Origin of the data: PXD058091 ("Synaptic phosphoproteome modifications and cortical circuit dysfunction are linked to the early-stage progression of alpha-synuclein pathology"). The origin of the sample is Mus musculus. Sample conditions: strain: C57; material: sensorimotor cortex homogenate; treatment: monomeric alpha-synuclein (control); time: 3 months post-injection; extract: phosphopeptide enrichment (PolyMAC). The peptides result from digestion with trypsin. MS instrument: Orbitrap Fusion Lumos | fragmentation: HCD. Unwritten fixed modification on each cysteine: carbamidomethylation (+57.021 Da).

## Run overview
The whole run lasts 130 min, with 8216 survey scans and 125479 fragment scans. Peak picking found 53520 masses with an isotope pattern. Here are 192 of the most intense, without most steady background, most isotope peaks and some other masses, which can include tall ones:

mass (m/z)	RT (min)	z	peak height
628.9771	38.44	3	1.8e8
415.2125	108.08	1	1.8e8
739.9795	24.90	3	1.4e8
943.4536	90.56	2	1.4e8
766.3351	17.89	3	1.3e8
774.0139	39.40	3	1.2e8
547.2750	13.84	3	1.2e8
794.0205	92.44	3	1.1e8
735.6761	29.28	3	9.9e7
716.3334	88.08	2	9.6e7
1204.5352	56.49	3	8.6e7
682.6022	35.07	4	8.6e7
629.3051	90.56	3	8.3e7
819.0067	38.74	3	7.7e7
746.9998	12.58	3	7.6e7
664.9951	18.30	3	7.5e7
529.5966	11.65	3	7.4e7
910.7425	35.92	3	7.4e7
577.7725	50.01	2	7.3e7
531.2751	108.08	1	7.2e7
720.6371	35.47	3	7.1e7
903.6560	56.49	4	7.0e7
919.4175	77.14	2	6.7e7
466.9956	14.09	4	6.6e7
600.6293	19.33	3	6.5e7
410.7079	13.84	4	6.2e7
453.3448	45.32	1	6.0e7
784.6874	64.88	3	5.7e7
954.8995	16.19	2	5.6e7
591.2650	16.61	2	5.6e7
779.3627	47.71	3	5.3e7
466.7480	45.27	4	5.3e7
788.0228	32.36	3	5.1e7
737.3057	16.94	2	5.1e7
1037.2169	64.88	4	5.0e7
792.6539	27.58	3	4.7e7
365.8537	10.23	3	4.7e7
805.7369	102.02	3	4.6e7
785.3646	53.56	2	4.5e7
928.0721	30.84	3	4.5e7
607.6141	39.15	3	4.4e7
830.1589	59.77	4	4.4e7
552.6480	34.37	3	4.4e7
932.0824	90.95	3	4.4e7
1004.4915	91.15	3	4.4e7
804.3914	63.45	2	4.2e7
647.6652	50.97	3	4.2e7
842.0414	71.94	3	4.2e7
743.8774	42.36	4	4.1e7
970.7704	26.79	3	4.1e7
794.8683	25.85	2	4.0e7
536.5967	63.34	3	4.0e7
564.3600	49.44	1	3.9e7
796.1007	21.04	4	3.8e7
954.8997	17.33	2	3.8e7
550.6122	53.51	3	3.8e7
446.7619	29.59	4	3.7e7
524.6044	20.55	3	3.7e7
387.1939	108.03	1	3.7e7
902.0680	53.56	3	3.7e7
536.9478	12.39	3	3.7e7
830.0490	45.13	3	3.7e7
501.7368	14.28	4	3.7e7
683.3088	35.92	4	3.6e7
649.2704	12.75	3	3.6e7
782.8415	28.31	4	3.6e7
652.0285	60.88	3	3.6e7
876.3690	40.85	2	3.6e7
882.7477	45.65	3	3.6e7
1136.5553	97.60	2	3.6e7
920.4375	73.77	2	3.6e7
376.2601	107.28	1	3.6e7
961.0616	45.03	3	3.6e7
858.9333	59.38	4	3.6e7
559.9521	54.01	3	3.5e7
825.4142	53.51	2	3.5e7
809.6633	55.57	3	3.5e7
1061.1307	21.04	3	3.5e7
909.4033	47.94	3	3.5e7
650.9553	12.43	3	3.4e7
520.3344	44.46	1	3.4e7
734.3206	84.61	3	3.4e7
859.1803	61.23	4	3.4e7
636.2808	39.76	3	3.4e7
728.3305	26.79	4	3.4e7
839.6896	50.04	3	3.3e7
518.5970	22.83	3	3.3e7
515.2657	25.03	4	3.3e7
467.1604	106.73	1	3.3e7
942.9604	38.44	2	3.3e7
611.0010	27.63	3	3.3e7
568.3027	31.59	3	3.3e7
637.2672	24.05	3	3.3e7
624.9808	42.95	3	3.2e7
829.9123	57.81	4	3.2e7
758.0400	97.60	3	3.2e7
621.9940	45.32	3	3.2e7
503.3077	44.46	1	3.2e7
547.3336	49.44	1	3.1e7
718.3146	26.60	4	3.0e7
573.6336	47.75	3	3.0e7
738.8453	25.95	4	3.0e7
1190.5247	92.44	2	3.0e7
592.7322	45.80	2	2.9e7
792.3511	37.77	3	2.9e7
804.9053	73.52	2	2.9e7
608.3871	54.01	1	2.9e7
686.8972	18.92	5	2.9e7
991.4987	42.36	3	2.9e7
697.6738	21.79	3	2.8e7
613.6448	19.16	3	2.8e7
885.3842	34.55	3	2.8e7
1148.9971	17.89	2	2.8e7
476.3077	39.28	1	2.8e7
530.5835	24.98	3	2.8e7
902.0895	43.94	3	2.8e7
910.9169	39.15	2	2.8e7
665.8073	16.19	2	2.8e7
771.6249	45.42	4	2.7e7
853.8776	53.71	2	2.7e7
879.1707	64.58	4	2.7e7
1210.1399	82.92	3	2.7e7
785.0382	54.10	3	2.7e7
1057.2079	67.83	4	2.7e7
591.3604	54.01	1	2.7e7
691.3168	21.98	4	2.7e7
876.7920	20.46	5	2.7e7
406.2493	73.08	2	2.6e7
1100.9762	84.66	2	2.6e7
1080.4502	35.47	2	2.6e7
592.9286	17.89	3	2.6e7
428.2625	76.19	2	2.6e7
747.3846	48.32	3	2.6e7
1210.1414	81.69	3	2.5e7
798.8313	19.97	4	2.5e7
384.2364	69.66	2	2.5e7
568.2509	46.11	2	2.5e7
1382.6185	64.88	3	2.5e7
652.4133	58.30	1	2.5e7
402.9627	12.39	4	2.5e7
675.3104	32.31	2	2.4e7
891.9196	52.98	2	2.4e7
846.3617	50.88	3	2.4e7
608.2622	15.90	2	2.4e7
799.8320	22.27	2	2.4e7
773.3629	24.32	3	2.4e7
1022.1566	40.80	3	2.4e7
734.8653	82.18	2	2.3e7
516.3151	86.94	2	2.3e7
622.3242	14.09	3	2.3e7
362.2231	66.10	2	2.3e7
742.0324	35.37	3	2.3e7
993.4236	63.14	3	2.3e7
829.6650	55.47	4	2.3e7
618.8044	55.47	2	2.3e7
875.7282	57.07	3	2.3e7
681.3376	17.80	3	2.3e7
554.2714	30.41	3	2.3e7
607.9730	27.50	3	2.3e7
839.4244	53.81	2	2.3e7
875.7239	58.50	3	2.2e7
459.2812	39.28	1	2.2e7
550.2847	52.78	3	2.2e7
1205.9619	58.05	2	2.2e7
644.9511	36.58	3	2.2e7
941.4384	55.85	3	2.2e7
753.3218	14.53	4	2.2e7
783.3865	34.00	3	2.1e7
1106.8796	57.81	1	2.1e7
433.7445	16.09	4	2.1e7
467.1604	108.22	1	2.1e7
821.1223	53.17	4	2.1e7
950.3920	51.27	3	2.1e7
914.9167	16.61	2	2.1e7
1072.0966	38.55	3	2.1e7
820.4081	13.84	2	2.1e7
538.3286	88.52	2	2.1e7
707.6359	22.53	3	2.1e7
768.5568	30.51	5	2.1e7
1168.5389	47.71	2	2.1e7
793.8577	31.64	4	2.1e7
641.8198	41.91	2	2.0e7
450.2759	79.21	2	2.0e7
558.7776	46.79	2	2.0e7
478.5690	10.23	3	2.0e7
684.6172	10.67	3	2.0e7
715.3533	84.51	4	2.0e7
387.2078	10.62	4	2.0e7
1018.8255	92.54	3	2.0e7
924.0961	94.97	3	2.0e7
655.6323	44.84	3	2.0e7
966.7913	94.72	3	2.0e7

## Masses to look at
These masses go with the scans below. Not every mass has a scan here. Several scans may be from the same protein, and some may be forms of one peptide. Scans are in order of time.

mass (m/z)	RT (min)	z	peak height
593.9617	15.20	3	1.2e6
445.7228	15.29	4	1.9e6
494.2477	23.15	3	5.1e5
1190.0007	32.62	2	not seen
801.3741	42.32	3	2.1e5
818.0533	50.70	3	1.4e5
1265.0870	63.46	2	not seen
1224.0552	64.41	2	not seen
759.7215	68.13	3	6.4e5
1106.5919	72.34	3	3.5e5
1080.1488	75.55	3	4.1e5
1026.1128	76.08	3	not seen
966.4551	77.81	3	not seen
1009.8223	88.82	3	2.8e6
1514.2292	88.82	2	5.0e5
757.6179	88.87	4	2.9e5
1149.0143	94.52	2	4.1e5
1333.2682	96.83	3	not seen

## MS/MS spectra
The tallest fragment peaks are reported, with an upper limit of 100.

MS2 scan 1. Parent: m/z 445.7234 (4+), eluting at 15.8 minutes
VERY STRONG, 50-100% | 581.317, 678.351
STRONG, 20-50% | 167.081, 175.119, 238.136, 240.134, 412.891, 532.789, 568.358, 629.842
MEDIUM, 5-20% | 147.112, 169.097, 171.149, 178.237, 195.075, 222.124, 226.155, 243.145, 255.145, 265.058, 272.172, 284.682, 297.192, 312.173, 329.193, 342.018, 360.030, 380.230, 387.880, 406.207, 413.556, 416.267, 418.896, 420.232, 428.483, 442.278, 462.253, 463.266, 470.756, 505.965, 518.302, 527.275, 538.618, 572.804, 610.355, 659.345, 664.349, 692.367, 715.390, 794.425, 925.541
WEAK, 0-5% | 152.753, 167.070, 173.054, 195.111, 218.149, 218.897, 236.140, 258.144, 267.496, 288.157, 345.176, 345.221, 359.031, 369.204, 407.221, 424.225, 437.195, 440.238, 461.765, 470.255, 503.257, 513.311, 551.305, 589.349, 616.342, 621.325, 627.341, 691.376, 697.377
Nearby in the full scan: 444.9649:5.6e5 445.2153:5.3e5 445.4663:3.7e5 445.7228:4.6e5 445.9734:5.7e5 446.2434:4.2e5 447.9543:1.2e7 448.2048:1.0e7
Assigned peaks: y1 175.119, y2 312.173, y3 440.238, y4 527.275, y6 697.377, y7 794.425, y10++ 532.789, y11++ 581.317, y11+++ 387.880, y12++ 629.842, y12+++ 420.232, b2 258.144, y11-NH3++ 572.804, y12-NH3++ 621.325, y13-H3PO4++ 664.349, b2-H2O 240.134, b3-H2O++ 169.097, b4-H3PO4 424.225
Call: EKPS[+79.9663]PPGGRPGLSQHR
Chance of being right: 99%
Lower-ranked matches: none
Protein: Adhesion G protein-coupled receptor B2 (Adgrb2, Q8CGM1)

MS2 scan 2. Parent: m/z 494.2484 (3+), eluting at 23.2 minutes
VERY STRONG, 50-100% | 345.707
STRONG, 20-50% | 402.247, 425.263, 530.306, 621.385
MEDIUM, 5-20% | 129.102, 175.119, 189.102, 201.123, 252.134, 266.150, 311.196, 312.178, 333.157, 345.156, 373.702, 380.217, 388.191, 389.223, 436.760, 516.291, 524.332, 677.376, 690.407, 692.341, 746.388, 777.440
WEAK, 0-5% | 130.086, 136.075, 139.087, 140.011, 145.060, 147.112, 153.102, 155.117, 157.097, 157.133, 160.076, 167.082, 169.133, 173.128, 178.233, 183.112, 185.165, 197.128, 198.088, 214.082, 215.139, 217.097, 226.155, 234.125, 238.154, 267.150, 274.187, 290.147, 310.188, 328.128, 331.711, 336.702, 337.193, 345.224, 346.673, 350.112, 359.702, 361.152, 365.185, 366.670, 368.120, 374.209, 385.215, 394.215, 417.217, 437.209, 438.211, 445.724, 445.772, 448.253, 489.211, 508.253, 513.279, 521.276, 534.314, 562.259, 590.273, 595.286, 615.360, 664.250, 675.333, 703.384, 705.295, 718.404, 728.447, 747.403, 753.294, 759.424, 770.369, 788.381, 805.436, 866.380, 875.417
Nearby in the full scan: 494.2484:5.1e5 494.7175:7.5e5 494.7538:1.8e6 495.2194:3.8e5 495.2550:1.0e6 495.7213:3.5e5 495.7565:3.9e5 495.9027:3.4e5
Assigned peaks: y1 175.119, y3 417.217, y4 516.291, y5 615.360, y6 728.447, b6 753.294, b7 866.380, b5-H2O 664.250
Call: RESQT[+79.9663]ALVVNQR
Chance of being right: 50%
Lower-ranked matches: RES[+79.9663]QTALVVNQR, probability 40%
These differ only in where the modification sits.
Protein: Transmembrane protein 100 (Tmem100, Q9CQG9)

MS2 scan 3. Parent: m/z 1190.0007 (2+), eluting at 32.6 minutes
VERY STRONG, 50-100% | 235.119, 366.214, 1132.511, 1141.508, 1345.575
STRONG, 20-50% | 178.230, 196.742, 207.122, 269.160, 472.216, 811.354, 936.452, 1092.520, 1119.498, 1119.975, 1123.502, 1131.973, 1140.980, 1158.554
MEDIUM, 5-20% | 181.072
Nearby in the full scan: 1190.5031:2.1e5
Assigned peaks: y2 269.160, y3 366.214, y9 936.452, b4 472.216, b12-H3PO4 1345.575
Call: RAEDSYTSQHTS[+79.9663]PESEGAPHL
Chance of being right: 40%
Lower-ranked matches: RAEDS[+79.9663]YTSQHTSPESEGAPHL, probability 10%; RAEDSYTS[+79.9663]QHTSPESEGAPHL, probability 5%
These differ only in where the modification sits.
Protein: Epidermal growth factor receptor kinase substrate 8-like protein 2 (Eps8l2, Q99K30), if the peptide is right

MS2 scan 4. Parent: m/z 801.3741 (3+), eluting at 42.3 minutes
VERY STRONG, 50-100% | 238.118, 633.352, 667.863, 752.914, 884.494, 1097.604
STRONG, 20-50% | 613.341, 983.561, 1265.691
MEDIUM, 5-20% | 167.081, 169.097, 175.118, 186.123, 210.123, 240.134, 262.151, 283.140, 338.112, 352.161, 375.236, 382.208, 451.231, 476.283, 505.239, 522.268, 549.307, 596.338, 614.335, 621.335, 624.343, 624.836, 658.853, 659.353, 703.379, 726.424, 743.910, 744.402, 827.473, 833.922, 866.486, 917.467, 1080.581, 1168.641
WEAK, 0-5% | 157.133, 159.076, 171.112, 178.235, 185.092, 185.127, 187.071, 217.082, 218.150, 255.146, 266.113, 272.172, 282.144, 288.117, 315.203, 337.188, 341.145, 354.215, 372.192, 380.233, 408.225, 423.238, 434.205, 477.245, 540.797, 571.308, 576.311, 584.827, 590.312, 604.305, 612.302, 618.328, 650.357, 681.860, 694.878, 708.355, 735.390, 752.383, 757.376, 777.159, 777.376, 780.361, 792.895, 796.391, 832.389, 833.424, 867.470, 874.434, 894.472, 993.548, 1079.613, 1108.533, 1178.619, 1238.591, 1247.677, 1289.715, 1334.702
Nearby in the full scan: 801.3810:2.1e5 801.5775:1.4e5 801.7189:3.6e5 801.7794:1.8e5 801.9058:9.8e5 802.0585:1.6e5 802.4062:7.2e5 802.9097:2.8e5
Assigned peaks: y1 175.118, y2 262.151, y3 375.236, y6 576.311, b3 283.140, b3-NH3 266.113, b4-H2O 352.161, a3 255.146
Call: GQPSLREAISMSCIT[+79.9663]NGSGISR selected as M+1
Chance of being right: 30%
Lower-ranked matches: GQPSLREAIS[+79.9663]MSCITNGSGISR selected as M+1, probability 10%; GQPSLREAISMS[+79.9663]CITNGSGISR selected as M+1, probability 5%
These differ only in where the modification sits.
Protein: Echinoderm microtubule-associated protein-like 4 (Eml4, Q3UMY5), if the peptide is right

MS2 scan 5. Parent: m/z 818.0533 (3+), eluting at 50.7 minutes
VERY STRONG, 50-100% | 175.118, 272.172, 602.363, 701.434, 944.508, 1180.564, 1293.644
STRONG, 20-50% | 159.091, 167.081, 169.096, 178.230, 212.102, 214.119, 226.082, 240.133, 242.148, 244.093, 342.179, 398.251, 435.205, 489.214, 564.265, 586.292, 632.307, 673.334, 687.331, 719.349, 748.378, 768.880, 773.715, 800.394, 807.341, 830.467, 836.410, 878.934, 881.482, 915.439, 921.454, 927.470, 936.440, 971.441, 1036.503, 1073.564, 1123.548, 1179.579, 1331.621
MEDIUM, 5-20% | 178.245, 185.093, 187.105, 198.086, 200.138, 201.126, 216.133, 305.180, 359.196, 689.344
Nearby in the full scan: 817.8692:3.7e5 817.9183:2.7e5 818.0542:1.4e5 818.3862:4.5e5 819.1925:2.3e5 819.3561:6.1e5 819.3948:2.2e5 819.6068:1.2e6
Assigned peaks: y1 175.118, y5 602.363, y6 701.434, y7 830.467, y8 944.508, y9 1073.564, b2 242.148, b3 398.251, b7 881.482, y10-NH3++ 586.292
Call: LQRPKEESS[+79.9663]EDENEVSNILR
Chance of being right: 50%
Lower-ranked matches: LQRPKEES[+79.9663]SEDENEVSNILR, probability 40%
These differ only in where the modification sits.
Protein: OTU domain-containing protein 4 (Otud4, B2RRE7)

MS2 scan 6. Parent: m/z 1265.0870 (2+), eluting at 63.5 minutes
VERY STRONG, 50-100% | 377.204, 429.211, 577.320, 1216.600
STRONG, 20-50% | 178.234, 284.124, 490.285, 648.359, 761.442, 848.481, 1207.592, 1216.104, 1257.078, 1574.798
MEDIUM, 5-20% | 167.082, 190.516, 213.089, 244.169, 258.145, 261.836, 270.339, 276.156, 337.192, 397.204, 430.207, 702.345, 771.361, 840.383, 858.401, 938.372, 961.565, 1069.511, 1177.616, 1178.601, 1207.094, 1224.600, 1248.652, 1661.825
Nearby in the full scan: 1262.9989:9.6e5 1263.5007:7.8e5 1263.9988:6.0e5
Assigned peaks: y2 276.156, y3 377.204, y4 490.285, y5 577.320, y6 648.359, y7 761.442, y8 848.481, y9 961.565, y11 1177.616, y12 1248.652, b8 702.345, y2-H2O 258.145, b5-H2O 429.211, b9-H2O 771.361, b10-H3PO4 858.401, b10-H2O 938.372, b12-H3PO4 1069.511, parent-H3PO4++ 1216.104, parent-H3PO4++ isotope 1216.600
Call: SSKGSPTGSS[+79.9663]PNNASELSLASLTEK
Chance of being right: 45%
Lower-ranked matches: SSKGS[+79.9663]PTGSSPNNASELSLASLTEK, probability 25%; SSKGSPTGS[+79.9663]SPNNASELSLASLTEK, probability 20%
These differ only in where the modification sits.
Protein: Cytospin-B (Specc1, Q5SXY1)

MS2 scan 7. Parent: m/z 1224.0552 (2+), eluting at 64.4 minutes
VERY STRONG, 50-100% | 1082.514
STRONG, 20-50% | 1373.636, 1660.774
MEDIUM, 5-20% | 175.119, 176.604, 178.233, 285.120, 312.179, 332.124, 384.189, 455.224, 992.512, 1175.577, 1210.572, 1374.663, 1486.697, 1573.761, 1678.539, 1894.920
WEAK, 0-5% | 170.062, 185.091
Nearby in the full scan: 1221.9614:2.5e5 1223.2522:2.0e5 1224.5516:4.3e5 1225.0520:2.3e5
Assigned peaks: y1 175.119, y2 312.179, y9 1082.514, y10 1210.572, y11 1373.636, y12 1486.697, y13 1573.761, y14 1660.774, y16 1894.920, b3-H3PO4 285.120, b4-H3PO4 384.189, b5-H3PO4 455.224, int PS 185.091
Call: SNT[+79.9663]VASFSSLYQPSCQGQLHR
Chance of being right: 55%
Lower-ranked matches: S[+79.9663]NTVASFSSLYQPSCQGQLHR, probability 20%; SNTVAS[+79.9663]FSSLYQPSCQGQLHR, probability 15%
These differ only in where the modification sits.
Protein: Tuberin (Tsc2, Q61037)

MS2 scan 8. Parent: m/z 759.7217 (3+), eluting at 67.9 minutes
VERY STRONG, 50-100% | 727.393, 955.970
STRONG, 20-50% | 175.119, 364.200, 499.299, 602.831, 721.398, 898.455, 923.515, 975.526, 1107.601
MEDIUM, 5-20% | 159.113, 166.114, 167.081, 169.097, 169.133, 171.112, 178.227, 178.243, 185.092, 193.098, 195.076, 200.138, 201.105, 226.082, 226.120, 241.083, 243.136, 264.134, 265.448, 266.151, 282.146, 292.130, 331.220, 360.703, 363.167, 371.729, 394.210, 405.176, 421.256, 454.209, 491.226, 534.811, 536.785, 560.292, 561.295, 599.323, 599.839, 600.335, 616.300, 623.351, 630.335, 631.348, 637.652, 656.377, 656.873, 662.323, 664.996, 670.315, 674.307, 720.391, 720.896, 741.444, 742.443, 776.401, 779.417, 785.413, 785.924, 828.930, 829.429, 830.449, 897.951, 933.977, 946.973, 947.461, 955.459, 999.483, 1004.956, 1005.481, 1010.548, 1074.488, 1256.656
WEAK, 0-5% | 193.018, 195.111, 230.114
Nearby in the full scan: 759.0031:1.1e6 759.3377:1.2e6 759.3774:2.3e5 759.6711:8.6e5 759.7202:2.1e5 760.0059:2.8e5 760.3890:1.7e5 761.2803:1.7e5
Assigned peaks: y1 175.119, y5 499.299, y6 630.335, y7 727.393, y7++ 364.200, y9 923.515, y10 1010.548, y11 1107.601, y12++ 602.831, b2 200.138, b7-H3PO4 623.351, b8-H3PO4++ 360.703, b11-H3PO4 975.526, b14-H3PO4 1256.656, int GPA 226.120, int PPS-H2O 264.134, int PPS 282.146
Call: KASGPLS[+79.9663]PPTGPPSPVPMGPAVR
Chance of being right: 80%
Lower-ranked matches: KAS[+79.9663]GPLSPPTGPPSPVPMGPAVR, probability 15%
These differ only in where the modification sits.
Protein: Tuberin (Tsc2, Q61037)

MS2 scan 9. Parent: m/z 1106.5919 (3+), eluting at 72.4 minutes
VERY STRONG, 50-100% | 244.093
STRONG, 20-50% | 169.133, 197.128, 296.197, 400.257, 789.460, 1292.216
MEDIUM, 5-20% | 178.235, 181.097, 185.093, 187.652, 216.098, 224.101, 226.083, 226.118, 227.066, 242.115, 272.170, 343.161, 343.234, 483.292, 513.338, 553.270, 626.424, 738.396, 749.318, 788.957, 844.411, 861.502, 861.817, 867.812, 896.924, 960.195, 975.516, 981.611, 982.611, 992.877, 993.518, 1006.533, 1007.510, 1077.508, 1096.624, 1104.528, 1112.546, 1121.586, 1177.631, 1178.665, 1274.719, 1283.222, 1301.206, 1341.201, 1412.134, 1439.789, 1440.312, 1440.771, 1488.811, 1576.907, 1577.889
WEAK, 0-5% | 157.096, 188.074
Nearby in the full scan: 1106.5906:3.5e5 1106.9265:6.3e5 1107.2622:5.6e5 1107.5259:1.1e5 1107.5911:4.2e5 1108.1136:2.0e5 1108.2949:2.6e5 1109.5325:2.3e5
Assigned peaks: y3 343.234, y4 400.257, y5 513.338, y6 626.424, y10 981.611, y16 1576.907, y16++ 788.957, y29++ 1439.789, b2 244.093, b3 343.161, b2-H2O 226.083, b2-NH3 227.066, b10-NH3 975.516, a2 216.098, int PGS-H2O 224.101, int APG 226.118, int PGS 242.115, int VPV 296.197, int PGSLK 483.292, y16++ isotope 789.460
Call: DQVPVVPGSLKGQS[+79.9663]PTAPGPTKDQGAVLLGPVK
Chance of being right: 75%
Lower-ranked matches: DQVPVVPGSLKGQSPT[+79.9663]APGPTKDQGAVLLGPVK, probability 5%; DQVPVVPGS[+79.9663]LKGQSPTAPGPTKDQGAVLLGPVK, probability 5%
These differ only in where the modification sits.
Protein: Microtubule-associated protein 6 (Map6, Q7TSJ2)

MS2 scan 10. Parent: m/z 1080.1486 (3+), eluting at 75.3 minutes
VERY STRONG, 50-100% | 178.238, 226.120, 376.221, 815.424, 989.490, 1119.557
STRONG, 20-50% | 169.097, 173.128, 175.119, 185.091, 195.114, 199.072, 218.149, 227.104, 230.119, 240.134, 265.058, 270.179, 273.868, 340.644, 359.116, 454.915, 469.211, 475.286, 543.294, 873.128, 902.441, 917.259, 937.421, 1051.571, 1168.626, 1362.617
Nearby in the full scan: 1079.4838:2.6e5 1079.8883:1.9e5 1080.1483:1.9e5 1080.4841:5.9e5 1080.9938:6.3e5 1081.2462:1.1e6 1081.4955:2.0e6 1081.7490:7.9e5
Assigned peaks: y2 218.149, y4 376.221, y5 475.286, y8 815.424, y10 989.490, a2 173.128, a3 270.179, int END 359.116
Call: TVPS[+79.9663]PPIS[+79.9663]PQALVEGENDEQSSPDQVSAAK selected as M+1
Chance of being right: 50%
Lower-ranked matches: T[+79.9663]VPS[+79.9663]PPISPQALVEGENDEQSSPDQVSAAK selected as M+1, probability 5%
These differ only in where the modification sits.
Protein: E3 ubiquitin-protein ligase UBR4 (Ubr4, A2AN08), if the peptide is right

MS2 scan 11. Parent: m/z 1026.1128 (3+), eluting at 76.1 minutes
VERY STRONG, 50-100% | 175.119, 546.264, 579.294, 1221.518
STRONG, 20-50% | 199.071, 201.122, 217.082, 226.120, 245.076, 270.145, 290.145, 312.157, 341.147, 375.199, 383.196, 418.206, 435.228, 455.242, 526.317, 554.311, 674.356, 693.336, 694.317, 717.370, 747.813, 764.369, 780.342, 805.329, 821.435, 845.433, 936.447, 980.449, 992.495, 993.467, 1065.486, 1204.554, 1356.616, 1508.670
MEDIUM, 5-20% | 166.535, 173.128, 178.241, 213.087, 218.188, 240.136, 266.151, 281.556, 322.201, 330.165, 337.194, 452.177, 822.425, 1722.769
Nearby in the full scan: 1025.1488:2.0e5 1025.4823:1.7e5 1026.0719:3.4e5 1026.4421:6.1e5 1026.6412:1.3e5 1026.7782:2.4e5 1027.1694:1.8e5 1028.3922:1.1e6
Assigned peaks: y1 175.119, y3 375.199, y5 579.294, y5++ 290.145, y6 693.336, y7 764.369, y9 980.449, b2 217.082, b3 330.165, b14 1356.616, y12-H3PO4 1221.518, y15-H3PO4 1508.670, b2-H2O 199.071, b3-H2O 312.157, b4-H2O 383.196, b8-H2O 780.342, int GPDA 341.147
Call: ESLAQGPDAATADELSSLGS[+79.9663]DSEANGFAER selected as M+1
Chance of being right: 85%
Lower-ranked matches: none
Protein: TBC1 domain family member 10A (Tbc1d10a, P58802)

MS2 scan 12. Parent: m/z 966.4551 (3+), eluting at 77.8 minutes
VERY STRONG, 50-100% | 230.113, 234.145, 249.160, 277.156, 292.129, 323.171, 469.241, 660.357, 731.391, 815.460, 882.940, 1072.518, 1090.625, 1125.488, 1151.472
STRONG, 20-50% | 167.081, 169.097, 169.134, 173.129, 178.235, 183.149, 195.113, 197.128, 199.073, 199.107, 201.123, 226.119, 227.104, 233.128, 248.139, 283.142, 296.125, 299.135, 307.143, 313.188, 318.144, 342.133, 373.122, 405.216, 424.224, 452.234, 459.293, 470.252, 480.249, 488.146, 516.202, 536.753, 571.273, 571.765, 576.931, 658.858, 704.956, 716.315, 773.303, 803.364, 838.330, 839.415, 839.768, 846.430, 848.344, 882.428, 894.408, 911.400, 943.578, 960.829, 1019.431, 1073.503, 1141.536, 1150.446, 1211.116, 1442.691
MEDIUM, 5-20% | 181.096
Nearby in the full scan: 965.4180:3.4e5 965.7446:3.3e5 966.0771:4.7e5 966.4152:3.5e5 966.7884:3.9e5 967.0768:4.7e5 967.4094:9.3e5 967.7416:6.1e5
Assigned peaks: y2 234.145, y6 660.357, y7 731.391, y8 846.430, y10 1072.518, y10++ 536.753, b2 201.123, y11-H3PO4 1141.536, y11-H3PO4++ 571.273, y17-H3PO4++ 894.408, b6-H2O 469.241, a2 173.129, int GAP 226.119, int TGA 230.113, int PYG 318.144
Call: SLGTGAPVIESPYGESIS[+79.9663]PEDAPESISK
Chance of being right: 85%
Lower-ranked matches: none
Protein: BetaCstF-64 variant 3 (Cstf2, B3V097)

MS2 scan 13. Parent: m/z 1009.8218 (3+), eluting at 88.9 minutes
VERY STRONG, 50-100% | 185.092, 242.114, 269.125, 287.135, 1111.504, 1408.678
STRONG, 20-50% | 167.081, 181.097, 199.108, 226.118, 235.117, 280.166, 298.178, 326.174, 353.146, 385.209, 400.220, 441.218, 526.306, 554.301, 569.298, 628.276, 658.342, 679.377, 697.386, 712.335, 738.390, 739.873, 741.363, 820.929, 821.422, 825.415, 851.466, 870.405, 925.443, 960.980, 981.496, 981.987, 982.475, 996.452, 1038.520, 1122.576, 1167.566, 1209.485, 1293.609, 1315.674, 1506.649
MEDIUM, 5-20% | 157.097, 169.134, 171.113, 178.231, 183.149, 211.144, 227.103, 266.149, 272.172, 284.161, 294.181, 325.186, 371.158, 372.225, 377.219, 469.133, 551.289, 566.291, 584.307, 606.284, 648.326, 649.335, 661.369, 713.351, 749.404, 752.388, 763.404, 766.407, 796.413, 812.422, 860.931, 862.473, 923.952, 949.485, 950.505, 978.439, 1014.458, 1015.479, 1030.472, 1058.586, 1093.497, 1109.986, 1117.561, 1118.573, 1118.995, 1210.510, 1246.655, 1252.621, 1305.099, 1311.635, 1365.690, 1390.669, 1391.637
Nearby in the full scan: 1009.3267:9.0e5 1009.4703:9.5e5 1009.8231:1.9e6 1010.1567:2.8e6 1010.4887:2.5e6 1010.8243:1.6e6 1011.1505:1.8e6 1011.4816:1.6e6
Assigned peaks: y4 469.133, y10 1209.485, y13 1506.649, y18++ 1030.472, b3 287.135, b4 400.220, b7 697.386, y2-H3PO4 185.092, y3-H3PO4 242.114, y4-H3PO4 371.158, y9-H3PO4 1014.458, y10-H3PO4 1111.504, y13-H3PO4 1408.678, y18-H3PO4++ 981.496, b3-H2O 269.125, b7-H2O 679.377, b8-H2O 766.407, a4 372.225, int VSP-H2O 266.149, int PTV-H2O 280.166, int VSP 284.161, int PPV 294.181, int PTV 298.178, int PTVS 385.209, int PPVM[+15.9949] 441.218, int PPVM[+15.9949]I 554.301, int PHTEY 628.276
Call: GTQLPTVSPSPPVM[+15.9949]IPTVPHTEYIEGS[+79.9663]P
Chance of being right: 90%
Lower-ranked matches: none
Protein: Microtubule-associated protein 6 (Map6, Q7TSJ2)

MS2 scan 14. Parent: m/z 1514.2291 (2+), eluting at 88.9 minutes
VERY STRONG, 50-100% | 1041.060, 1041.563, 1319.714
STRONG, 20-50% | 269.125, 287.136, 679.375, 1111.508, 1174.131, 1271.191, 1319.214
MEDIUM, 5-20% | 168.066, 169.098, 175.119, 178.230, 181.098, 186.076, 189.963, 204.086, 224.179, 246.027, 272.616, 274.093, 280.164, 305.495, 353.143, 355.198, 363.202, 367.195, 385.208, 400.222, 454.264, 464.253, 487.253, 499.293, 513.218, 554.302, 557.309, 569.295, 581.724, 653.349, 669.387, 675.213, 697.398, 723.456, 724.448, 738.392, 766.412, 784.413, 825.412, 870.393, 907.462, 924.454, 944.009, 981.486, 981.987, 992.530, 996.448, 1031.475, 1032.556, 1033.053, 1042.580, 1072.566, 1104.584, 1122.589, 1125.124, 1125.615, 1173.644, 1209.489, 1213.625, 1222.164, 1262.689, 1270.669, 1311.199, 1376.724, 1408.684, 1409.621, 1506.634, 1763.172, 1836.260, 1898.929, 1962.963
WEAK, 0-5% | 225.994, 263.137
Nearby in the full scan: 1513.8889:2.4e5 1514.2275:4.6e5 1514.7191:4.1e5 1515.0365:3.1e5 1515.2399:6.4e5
Assigned peaks: y10 1209.489, y12 1409.621, y13 1506.634, b3 287.136, b4 400.222, b7 697.398, b8 784.413, y10-H3PO4 1111.508, y13-H3PO4 1408.684, y18-H3PO4++ 981.486, b3-H2O 269.125, b7-H2O 679.375, b8-H2O 766.412, y18-H3PO4++ isotope 981.987
Call: GTQLPTVSPSPPVM[+15.9949]IPTVPHTEYIEGS[+79.9663]P
Chance of being right: 45%
Lower-ranked matches: GTQLPTVSPSPPVM[+15.9949]IPTVPHT[+79.9663]EYIEGSP, probability 45%
These differ only in where the modification sits.
Protein: Microtubule-associated protein 6 (Map6, Q7TSJ2)

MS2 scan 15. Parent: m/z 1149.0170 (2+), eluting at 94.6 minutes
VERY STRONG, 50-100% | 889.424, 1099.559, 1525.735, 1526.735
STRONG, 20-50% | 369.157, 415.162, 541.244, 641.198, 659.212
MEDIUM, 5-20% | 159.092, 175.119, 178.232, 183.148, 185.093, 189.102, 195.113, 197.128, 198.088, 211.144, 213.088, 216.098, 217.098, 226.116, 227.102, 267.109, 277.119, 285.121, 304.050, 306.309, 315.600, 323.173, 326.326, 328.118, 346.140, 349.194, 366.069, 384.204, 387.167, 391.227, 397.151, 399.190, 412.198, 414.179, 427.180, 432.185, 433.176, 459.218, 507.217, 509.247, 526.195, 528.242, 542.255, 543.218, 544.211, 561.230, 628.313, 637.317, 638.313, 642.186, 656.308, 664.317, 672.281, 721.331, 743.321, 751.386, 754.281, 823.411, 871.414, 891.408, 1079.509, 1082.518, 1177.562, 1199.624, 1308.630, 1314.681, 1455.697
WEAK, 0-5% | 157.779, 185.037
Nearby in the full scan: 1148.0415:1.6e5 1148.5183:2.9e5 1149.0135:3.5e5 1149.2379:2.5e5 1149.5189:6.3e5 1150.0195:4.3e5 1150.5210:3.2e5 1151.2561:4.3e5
Assigned peaks: y3 349.194, y5 664.317, y6 721.331, y8 889.424, y10 1099.559, y14 1525.735, b2 216.098, b5 659.212, y8-H2O 871.414, y10-NH3 1082.518, b2-H2O 198.088, b3-H3PO4 285.121, b3-NH3 366.069, b4-H3PO4 432.185, b5-H3PO4 561.230, b5-H2O 641.198, b5-NH3 642.186, b6-H2O 754.281, int PAGW 412.198, int PDDV 427.180, int PAGWE 541.244, int PDDVPL 637.317, int PAGWEM 672.281, imm W 159.092, y14 isotope 1526.735
Call: QSS[+79.9663]FEIPDDVPLPAGWEMAK
Chance of being right: 85%
Lower-ranked matches: QS[+79.9663]SFEIPDDVPLPAGWEMAK, probability 15%
These differ only in where the modification sits.
Protein: Transcriptional coactivator YAP1 (Yap1, P46938)

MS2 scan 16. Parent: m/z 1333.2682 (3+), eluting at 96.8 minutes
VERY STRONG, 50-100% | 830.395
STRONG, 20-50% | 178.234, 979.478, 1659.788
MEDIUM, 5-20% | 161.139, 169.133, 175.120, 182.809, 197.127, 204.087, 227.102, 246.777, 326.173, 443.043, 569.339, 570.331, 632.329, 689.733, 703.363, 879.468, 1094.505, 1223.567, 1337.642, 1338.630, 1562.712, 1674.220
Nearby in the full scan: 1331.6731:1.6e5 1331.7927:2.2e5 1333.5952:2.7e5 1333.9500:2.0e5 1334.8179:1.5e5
Assigned peaks: y1 175.120, y6 632.329, y7 703.363, y9 979.478, y10 1094.505, y11 1223.567, y14 1562.712, y15 1659.788, y15++ 830.395, int VP-CO 169.133, int VP 197.127, int EP 227.102
Call: SNTDSAMVLEEGS[+79.9663]PGETQVPVEPPELEDFEAALGTDR selected as M+1
Chance of being right: 25%
Lower-ranked matches: S[+79.9663]NTDSAMVLEEGSPGETQVPVEPPELEDFEAALGTDR selected as M+1, probability 15%; SNTDS[+79.9663]AMVLEEGSPGETQVPVEPPELEDFEAALGTDR selected as M+1, probability 10%; SNT[+79.9663]DSAMVLEEGSPGETQVPVEPPELEDFEAALGTDR selected as M+1, probability 5%
These differ only in where the modification sits.
Protein: a variant or close relative of Tuberin (Tsc2, Q61037), if the peptide is right

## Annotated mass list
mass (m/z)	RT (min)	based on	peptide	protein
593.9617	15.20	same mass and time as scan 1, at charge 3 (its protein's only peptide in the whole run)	EKPS[+79.9663]PPGGRPGLSQHR	Adgrb2 (rests on one peptide)
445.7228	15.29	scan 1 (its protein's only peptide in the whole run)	EKPS[+79.9663]PPGGRPGLSQHR	Adgrb2 (rests on one peptide)
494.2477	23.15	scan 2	RESQT[+79.9663]ALVVNQR (site uncertain)	Tmem100
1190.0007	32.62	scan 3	RAEDSYTSQHTS[+79.9663]PESEGAPHL (only a guess)	Eps8l2, if the peptide is right
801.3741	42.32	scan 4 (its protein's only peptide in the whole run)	GQPSLREAISMSCIT[+79.9663]NGSGISR selected as M+1 (only a guess)	Eml4, if the peptide is right (rests on one peptide)
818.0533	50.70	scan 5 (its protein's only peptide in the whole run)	LQRPKEESS[+79.9663]EDENEVSNILR (site uncertain)	Otud4 (rests on one peptide)
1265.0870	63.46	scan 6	SSKGSPTGSS[+79.9663]PNNASELSLASLTEK (site uncertain)	Specc1
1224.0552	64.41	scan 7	SNT[+79.9663]VASFSSLYQPSCQGQLHR (site uncertain)	Tsc2
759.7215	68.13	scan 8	KASGPLS[+79.9663]PPTGPPSPVPMGPAVR (site uncertain)	Tsc2
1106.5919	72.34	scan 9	DQVPVVPGSLKGQS[+79.9663]PTAPGPTKDQGAVLLGPVK (site uncertain)	Map6
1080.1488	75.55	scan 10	TVPS[+79.9663]PPIS[+79.9663]PQALVEGENDEQSSPDQVSAAK selected as M+1 (only a guess)	Ubr4, if the peptide is right
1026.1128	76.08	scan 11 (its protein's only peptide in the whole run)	ESLAQGPDAATADELSSLGS[+79.9663]DSEANGFAER selected as M+1	Tbc1d10a (rests on one peptide)
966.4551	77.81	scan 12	SLGTGAPVIESPYGESIS[+79.9663]PEDAPESISK	Cstf2
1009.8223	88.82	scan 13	GTQLPTVSPSPPVM[+15.9949]IPTVPHTEYIEGS[+79.9663]P	Map6
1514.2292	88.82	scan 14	GTQLPTVSPSPPVM[+15.9949]IPTVPHTEYIEGS[+79.9663]P (site uncertain)	Map6
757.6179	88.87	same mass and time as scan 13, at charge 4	GTQLPTVSPSPPVM[+15.9949]IPTVPHTEYIEGS[+79.9663]P	Map6
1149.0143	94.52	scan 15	QSS[+79.9663]FEIPDDVPLPAGWEMAK (site uncertain)	Yap1
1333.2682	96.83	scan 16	SNTDSAMVLEEGS[+79.9663]PGETQVPVEPPELEDFEAALGTDR selected as M+1 (only a guess)	a variant or close relative of Tsc2, if the peptide is right

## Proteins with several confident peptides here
- Scans 7 and 8: 2 peptides of Tuberin (Tsc2, Q61037). These scans cover residues 658-680 and 1268-1288 of its 1814 residues. Scan 16 may belong here too.
- Scans 9, 13 and 14: 2 peptides of Microtubule-associated protein 6 (Map6, Q7TSJ2). These scans cover residues 619-651 and 879-906 of its 906 residues.